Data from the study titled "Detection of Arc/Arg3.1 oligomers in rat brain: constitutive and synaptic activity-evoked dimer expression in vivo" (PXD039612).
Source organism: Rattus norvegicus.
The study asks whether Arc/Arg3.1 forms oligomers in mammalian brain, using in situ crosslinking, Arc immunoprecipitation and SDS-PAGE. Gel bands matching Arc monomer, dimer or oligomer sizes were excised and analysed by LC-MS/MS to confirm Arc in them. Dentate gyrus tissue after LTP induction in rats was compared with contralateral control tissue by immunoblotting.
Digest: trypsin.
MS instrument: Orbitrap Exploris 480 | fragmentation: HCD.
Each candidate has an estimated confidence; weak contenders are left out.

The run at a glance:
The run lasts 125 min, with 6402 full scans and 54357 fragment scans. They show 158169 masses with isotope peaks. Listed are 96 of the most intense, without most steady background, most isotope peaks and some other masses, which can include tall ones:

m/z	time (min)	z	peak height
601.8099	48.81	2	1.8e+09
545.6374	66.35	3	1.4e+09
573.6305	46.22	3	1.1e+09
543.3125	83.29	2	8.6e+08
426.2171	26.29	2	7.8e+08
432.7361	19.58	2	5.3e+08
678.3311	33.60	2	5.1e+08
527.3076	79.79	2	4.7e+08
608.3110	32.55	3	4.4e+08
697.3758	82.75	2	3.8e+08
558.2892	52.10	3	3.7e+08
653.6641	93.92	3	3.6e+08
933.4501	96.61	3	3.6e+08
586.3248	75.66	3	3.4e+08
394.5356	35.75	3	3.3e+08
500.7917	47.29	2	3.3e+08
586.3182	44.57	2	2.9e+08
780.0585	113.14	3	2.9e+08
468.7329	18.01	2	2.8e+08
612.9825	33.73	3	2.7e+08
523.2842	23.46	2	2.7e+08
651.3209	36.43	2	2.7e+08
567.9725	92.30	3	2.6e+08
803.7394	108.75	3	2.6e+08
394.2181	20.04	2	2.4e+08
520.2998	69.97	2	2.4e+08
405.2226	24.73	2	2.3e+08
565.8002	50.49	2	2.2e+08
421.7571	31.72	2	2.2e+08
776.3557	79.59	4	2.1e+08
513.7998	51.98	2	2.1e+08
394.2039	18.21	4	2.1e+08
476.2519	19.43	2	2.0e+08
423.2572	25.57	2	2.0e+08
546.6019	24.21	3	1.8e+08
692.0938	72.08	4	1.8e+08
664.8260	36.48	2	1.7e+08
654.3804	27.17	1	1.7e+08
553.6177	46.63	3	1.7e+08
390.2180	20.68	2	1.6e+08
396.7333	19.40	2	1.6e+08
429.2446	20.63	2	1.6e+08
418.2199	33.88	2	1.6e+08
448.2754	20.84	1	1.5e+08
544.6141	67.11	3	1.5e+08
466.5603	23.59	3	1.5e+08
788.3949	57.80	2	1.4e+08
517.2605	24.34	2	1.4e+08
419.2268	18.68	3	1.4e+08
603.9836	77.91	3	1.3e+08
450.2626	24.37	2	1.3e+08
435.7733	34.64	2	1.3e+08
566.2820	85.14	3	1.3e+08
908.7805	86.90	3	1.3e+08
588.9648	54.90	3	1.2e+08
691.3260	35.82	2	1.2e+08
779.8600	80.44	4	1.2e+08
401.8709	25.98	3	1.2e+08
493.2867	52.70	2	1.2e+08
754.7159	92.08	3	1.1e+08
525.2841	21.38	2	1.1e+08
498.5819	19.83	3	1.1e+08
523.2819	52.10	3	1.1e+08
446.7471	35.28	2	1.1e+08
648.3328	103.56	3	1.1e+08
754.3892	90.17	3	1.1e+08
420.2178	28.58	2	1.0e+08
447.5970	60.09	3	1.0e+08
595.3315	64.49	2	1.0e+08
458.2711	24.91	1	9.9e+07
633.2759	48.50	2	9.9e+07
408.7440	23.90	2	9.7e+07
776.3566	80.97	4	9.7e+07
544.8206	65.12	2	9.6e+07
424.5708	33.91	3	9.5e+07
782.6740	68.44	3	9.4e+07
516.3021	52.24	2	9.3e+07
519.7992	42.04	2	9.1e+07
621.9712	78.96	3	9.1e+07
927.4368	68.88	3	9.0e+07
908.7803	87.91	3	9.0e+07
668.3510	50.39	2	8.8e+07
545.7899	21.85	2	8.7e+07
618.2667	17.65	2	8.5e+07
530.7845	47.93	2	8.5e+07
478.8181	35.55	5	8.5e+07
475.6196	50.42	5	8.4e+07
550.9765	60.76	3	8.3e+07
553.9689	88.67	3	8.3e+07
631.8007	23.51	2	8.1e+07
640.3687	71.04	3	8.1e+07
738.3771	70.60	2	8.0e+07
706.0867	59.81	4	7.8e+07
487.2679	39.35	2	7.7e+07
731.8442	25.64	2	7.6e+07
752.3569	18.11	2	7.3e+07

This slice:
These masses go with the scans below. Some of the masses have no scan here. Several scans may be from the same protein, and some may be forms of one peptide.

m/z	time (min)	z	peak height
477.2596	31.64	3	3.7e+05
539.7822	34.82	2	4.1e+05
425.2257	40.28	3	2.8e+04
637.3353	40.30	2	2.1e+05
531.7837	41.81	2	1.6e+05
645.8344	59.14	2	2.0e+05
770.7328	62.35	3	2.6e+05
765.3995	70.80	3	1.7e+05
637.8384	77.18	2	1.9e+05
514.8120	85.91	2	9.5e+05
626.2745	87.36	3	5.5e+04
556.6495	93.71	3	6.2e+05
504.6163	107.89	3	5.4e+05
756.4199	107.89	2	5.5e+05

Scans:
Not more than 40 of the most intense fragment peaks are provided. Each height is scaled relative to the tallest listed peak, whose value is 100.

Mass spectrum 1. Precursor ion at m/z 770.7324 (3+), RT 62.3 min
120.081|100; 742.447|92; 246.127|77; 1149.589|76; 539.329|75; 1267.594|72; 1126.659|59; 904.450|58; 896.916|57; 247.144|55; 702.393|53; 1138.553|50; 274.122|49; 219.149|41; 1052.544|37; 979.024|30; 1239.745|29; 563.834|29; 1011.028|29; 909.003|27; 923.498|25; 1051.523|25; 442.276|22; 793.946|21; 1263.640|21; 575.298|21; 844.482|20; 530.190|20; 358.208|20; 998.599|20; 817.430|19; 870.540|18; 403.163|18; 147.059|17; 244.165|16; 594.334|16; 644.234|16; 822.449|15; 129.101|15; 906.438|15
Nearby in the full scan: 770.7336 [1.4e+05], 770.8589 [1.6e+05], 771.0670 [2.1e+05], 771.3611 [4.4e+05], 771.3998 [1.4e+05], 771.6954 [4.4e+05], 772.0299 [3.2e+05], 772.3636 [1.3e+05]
Explained peaks:
742.447,y7+
870.540,y8+ +K
998.599,y9+ +Q
1126.659,y11+ +GA
563.834,y11++
1239.745,y12+ +L
793.946,y15++ +SM[+15.9949]L
844.482,y16++ +T
909.003,y17++ +E
1011.028,y19++ +GM[+15.9949]
129.101,y1-H2O+
979.024,y19-CH4SO++
120.081,immonium F
Likeliest peptide: AAFGM[+15.9949]ETSM[+15.9949]LLGAQKPLSQAVK
Certainty: very likely
Other possibilities: none

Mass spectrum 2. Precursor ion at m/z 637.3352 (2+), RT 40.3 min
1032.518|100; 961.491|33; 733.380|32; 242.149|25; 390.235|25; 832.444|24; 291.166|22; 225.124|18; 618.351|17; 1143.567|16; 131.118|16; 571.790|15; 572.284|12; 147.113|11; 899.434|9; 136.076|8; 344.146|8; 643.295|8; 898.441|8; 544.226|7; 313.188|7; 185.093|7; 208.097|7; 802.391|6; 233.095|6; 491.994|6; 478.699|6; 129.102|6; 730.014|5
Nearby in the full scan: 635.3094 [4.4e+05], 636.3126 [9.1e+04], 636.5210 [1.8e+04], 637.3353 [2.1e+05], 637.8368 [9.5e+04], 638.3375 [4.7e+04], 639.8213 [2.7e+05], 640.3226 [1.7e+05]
Explained peaks:
147.113,y1+ +K
291.166,y3+ +GS
390.235,y4+ +V
618.351,y6+ +EV
733.380,y7+ +D
832.444,y8+ +V
961.491,y9+ +E
1032.518,y10+ +A
242.149,b2+ +LQ
313.188,b3+ +A
129.102,y1-H2O+
1143.567,y11-NH3+
571.790,y11-H2O++
572.284,y11-NH3++
225.124,b2-NH3+
344.146,int EVD
Likeliest peptide: LQAEVDEVVGSK
Certainty: near certain
Other possibilities: none

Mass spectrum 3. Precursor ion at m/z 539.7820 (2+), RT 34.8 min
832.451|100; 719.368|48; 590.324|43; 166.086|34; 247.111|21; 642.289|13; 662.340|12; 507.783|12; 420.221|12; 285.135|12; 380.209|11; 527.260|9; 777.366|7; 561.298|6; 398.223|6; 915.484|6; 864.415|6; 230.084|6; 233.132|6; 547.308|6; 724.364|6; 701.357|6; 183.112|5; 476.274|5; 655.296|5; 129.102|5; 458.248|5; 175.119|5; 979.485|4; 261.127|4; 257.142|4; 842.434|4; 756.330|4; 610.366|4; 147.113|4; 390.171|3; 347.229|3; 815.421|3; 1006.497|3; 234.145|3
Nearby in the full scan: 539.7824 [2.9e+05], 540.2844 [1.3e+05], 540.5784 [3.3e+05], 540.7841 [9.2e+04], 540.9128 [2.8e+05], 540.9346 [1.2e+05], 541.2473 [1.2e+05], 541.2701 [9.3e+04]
Explained peaks:
175.119,y1+ +R
420.221,y4+ +SAS
590.324,y6+ +GI
719.368,y7+ +E
832.451,y8+ +L
979.485,y9+ +M[+15.9949]
247.111,b2+ +VM[+15.9949]
701.357,y7-H2O+
815.421,y8-NH3+
915.484,y9-CH4SO+
183.112,b2-CH4SO+
507.783,p-CH4SO++
233.132,int M[+15.9949]L-CO
261.127,int M[+15.9949]L
390.171,int M[+15.9949]LE
Likeliest peptide: VM[+15.9949]LEGISASR
Certainty: near certain
Other possibilities: none
Likely co-fragmented peptide: HFLEDNSDDAELSK [z=3] - y1+ 147.113, y2+ 234.145, b2+ 285.135, y3+ 347.229, y4+ 476.274, b4+ 527.260, y5+ 547.308, b5+ 642.289, y6+ 662.340, b6+ 756.330, y7+ 777.366

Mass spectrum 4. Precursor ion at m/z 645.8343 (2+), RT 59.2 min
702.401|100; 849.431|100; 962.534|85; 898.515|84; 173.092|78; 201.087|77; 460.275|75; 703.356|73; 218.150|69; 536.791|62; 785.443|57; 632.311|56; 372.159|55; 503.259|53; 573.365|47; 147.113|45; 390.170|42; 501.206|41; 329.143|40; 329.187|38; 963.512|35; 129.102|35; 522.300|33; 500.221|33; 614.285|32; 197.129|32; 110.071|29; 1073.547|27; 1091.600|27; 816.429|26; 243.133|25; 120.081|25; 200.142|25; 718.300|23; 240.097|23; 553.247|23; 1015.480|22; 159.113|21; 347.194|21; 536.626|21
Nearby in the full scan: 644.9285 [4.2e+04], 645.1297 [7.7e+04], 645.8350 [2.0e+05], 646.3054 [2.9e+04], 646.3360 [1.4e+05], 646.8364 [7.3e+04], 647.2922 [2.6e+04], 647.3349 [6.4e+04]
Explained peaks:
147.113,y1+ +K
218.150,y2+ +A
347.194,y3+ +E
460.275,y4+ +L
573.365,y5+ +I
702.401,y6+ +E
849.431,y7+ +M[+15.9949]
962.534,y8+ +L
201.087,b2+ +AE
329.143,b3+ +Q
718.300,b6+ +LM[+15.9949]E
129.102,y1-H2O+
200.142,y2-H2O+
329.187,y3-H2O+
785.443,y7-CH4SO+
1073.547,y9-NH3+
536.791,y9-H2O++
173.092,a2+
243.133,int EI
372.159,int LM[+15.9949]E-H2O
390.170,int LM[+15.9949]E
Likeliest peptide: AEQLM[+15.9949]EILEAK
Certainty: near certain
Other possibilities: none

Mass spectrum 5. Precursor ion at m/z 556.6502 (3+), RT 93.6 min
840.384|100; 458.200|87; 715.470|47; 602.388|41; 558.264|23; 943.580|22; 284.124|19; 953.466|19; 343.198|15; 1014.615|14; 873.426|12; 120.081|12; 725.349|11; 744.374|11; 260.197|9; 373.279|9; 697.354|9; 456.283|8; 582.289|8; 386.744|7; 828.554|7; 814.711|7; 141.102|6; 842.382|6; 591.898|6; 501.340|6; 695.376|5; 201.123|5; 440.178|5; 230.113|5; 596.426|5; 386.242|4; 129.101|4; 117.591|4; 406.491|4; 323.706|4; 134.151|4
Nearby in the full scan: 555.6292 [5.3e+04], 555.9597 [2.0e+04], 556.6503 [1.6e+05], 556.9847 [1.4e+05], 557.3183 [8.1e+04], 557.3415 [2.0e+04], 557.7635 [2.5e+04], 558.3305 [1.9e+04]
Explained peaks:
260.197,y2+ +LK
373.279,y3+ +I
501.340,y4+ +Q
602.388,y5+ +T
715.470,y6+ +L
828.554,y7+ +I
943.580,y8+ +D
1014.615,y9+ +A
458.200,b4+
725.349,b7+ +VPA
840.384,b8+ +D
953.466,b9+ +I
129.101,y1-H2O+
230.113,int TQ
284.124,int PAD
343.198,int LTQ
456.283,int ILTQ
Likeliest peptide: RGEDVPADILTQILK
Certainty: near certain
Other possibilities: none

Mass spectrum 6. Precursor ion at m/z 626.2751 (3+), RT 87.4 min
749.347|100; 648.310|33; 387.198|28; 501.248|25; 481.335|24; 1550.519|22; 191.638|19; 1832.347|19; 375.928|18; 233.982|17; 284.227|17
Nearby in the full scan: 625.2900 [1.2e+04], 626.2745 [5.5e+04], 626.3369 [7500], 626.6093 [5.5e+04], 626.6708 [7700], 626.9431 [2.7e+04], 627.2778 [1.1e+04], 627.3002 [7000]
Explained peaks:
387.198,y3+ +PDR
501.248,y4+ +N
648.310,y5+ +F
749.347,y6+ +T
Likeliest peptide: M[+15.9949]DTYFEDPLTFNPDR
Certainty: very likely
Other possibilities: none

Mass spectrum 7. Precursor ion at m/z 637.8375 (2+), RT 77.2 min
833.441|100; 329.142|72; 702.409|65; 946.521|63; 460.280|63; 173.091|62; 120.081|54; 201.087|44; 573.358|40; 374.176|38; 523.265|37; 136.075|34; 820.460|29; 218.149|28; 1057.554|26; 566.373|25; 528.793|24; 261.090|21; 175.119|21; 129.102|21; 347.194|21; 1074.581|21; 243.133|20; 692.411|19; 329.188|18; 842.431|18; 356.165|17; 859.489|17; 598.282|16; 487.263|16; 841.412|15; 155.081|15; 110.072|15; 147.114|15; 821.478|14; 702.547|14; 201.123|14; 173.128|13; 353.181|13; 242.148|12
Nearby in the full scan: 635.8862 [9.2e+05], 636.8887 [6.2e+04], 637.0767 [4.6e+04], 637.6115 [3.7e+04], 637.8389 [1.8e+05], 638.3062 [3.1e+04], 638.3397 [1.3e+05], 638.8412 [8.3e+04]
Compared with scan 4, this peptide measures about 15.99 Da lighter. Shared peaks include that scan's b2+, b3+, y1+, y2+, y3+, y4+, y5+ and y6+. Moved by the same mass: that scan's y7+ to 833.441, y8+ to 946.521.
Explained peaks:
147.114,y1+ +K
218.149,y2+ +A
347.194,y3+ +E
460.280,y4+ +L
573.358,y5+ +I
702.409,y6+ +E
833.441,y7+ +M
946.521,y8+ +L
1074.581,y9+ +Q
201.087,b2+ +AE
329.142,b3+ +Q
129.102,y1-H2O+
201.123,y2-NH3+
329.188,y3-H2O+
1057.554,y9-NH3+
528.793,y9-H2O++
173.091,a2+
242.148,int QL
243.133,int EI
261.090,int ME
356.165,int LME-H2O
374.176,int LME
Likeliest peptide: AEQLMEILEAK
Certainty: near certain
Other possibilities: none

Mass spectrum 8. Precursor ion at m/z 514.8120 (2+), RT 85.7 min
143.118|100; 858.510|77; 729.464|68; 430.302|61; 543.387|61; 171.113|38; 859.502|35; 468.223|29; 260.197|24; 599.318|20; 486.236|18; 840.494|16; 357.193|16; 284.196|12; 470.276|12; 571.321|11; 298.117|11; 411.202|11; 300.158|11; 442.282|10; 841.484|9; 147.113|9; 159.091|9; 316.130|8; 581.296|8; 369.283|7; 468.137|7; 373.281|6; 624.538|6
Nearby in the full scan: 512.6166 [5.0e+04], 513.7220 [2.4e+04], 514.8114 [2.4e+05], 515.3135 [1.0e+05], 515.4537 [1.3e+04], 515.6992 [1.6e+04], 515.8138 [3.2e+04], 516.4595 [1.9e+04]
Explained peaks:
147.113,y1+ +K
260.197,y2+ +I
373.281,y3+ +L
543.387,y5+ +VA
729.464,y6+ +W
858.510,y7+ +E
171.113,b2+ +GL
300.158,b3+ +E
486.236,b4+ +W
840.494,y7-H2O+
841.484,y7-NH3+
468.223,b4-H2O+
143.118,a2+
284.196,int VAL
298.117,int EW-H2O
316.130,int EW
357.193,int WVA
470.276,int WVAL
159.091,immonium W
Likeliest peptide: GLEWVALIK
Certainty: near certain
Other possibilities: none

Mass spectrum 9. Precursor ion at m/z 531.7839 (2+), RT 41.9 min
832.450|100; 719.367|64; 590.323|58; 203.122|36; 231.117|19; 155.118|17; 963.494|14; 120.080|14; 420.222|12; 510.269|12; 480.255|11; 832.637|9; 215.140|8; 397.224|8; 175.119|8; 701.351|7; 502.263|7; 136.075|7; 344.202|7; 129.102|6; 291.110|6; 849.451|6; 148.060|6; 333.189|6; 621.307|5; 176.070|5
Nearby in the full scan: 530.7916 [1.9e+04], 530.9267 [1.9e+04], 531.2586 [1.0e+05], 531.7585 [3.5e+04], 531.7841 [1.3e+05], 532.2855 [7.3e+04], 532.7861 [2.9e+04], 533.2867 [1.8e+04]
Compared with scan 3, this peptide measures about 16.00 Da lighter. The peaks in common include scan 3's y1+, y4+, y6+, y7+ and y8+. Moved by the same mass: that scan's b2+ to 231.117, y9+ to 963.494.
Explained peaks:
175.119,y1+ +R
333.189,y3+ +AS
420.222,y4+ +S
590.323,y6+ +GI
719.367,y7+ +E
832.450,y8+ +L
963.494,y9+ +M
231.117,b2+ +VM
344.202,b3+ +L
701.351,y7-H2O+
203.122,a2+
Likeliest peptide: VMLEGISASR
Certainty: near certain
Other possibilities: none

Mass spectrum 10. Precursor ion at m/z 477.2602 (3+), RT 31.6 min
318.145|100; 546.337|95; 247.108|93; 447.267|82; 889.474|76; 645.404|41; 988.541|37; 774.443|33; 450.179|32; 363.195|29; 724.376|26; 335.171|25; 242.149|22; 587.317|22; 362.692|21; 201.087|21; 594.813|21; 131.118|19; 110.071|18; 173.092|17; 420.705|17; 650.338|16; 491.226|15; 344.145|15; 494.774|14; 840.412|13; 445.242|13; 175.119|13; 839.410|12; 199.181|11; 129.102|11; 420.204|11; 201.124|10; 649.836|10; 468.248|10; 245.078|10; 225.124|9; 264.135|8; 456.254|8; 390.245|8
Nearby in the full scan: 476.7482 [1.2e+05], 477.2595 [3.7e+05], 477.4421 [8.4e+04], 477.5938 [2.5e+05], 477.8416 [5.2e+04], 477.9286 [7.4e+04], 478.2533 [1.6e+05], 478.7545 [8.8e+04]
Against scan 2, this peptide measures about 156.10 Da heavier. Recurring here: scan 2's b2+. Moved by the same mass: that scan's y3+ to 447.267 (y4+ here), y4+ to 546.337 (y5+ here), y6+ to 774.443 (y7+ here), y7+ to 889.474 (y8+ here), y8+ to 988.541 (y9+ here).
Explained peaks:
175.119,y1+ +R
390.245,y3+ +SK
447.267,y4+ +G
546.337,y5+ +V
645.404,y6+ +V
774.443,y7+ +E
889.474,y8+ +D
445.242,y8++
988.541,y9+ +V
494.774,y9++
594.813,y11++ +AE
242.149,b2+ +LQ
649.836,y12-H2O++
225.124,b2-NH3+
173.092,int AE-CO
201.087,int AE
245.078,int DE
344.145,int EVD
650.338,y12-H2O++ isotope
Likeliest peptide: LQAEVDEVVGSKR
Certainty: near certain
Other possibilities: none

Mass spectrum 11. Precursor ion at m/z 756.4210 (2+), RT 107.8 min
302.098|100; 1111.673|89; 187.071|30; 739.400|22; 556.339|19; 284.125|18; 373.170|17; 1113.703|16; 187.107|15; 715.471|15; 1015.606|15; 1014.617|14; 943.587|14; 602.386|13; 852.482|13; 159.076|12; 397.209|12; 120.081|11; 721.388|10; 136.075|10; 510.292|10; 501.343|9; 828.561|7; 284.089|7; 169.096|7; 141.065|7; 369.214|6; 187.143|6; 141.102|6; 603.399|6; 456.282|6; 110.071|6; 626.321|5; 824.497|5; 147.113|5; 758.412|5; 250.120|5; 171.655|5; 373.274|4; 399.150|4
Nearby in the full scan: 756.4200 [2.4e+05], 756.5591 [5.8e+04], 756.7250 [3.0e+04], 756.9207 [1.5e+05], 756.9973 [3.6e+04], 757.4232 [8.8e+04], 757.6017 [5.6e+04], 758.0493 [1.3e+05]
Relative to scan 5, the neutral mass is about 156.10 Da lighter. The peaks in common include that scan's y4+, y5+, y6+, y7+, y8+ and y9+. Moved by the same mass: scan 5's b4+ to 302.098 (b3+ here).
Explained peaks:
147.113,y1+ +K
501.343,y4+ +QIL
602.386,y5+ +T
715.471,y6+ +L
828.561,y7+ +I
943.587,y8+ +D
1014.617,y9+ +A
1111.673,y10+ +P
556.339,y10++
187.071,b2+ +GE
302.098,b3+ +D
284.089,b3-H2O+
159.076,a2+
141.102,int PA-CO
169.096,int PA
284.125,int PAD
397.209,int PADI
456.282,int ILTQ
510.292,int PADIL
Likeliest peptide: GEDVPADILTQILK
Certainty: near certain
Other possibilities: none

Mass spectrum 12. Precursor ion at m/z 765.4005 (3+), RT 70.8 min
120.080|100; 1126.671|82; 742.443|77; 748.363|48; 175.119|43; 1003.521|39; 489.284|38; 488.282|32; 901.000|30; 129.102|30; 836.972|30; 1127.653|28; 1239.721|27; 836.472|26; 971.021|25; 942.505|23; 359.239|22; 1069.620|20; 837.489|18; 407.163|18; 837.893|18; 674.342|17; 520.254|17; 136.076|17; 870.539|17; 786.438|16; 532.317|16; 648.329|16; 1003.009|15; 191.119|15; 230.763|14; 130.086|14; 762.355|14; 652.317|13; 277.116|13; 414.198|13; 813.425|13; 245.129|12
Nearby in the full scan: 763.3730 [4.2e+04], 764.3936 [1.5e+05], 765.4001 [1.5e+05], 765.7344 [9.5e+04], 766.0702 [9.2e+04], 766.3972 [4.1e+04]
Against scan 1, this peptide measures about 16.00 Da lighter. Shared peaks include scan 1's y7+, y8+, y11+ and y12+. Shifted by that mass, divided by the ion's charge: scan 1's y16++ to 836.472, y17++ to 901.000, y19++ to 1003.009.
Explained peaks:
532.317,y5+
742.443,y7+ +PL
870.539,y8+ +K
1069.620,y10+ +AQ
1126.671,y11+ +G
1239.721,y12+ +L
836.472,y16++
901.000,y17++ +E
1003.009,y19++ +GM[+15.9949]
129.102,y1-H2O+
130.086,y1-NH3+
971.021,y19-CH4SO++
245.129,int ML
120.080,immonium F
836.972,y16++ isotope
Likeliest peptide: AAFGM[+15.9949]ETSMLLGAQKPLSQAVK
Certainty: very likely
Other possibilities: none

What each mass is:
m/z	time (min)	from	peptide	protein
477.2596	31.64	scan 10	LQAEVDEVVGSKR	Cyp46a1
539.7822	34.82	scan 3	VM[+15.9949]LEGISASR	Cyp46a1
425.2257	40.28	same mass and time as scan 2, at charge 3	LQAEVDEVVGSK	Cyp46a1
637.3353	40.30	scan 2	LQAEVDEVVGSK	Cyp46a1
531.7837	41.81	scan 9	VMLEGISASR	Cyp46a1
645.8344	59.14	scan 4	AEQLM[+15.9949]EILEAK	Cyp46a1
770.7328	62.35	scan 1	AAFGM[+15.9949]ETSM[+15.9949]LLGAQKPLSQAVK	Cyp46a1
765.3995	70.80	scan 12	AAFGM[+15.9949]ETSMLLGAQKPLSQAVK	Cyp46a1
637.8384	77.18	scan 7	AEQLMEILEAK	Cyp46a1
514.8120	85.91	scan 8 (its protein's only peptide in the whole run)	GLEWVALIK	Ig-like domain-containing protein (A0ABK0LDR5) (rests on one peptide)
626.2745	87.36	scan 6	M[+15.9949]DTYFEDPLTFNPDR	Cyp46a1
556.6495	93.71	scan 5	RGEDVPADILTQILK	Cyp46a1
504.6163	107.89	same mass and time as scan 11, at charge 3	GEDVPADILTQILK	Cyp46a1
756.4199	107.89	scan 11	GEDVPADILTQILK	Cyp46a1

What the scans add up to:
- Scans 1, 2, 3, 4, 5, 6, 7, 9, 10, 11 and 12: 8 peptides of Cytochrome P450, family 46, subfamily a, polypeptide 1 (Cyp46a1, A0ABK0LFA2). These scans cover residues 161-171, 195-226, 267-281, 328-340 and 401-415 of its 507 residues.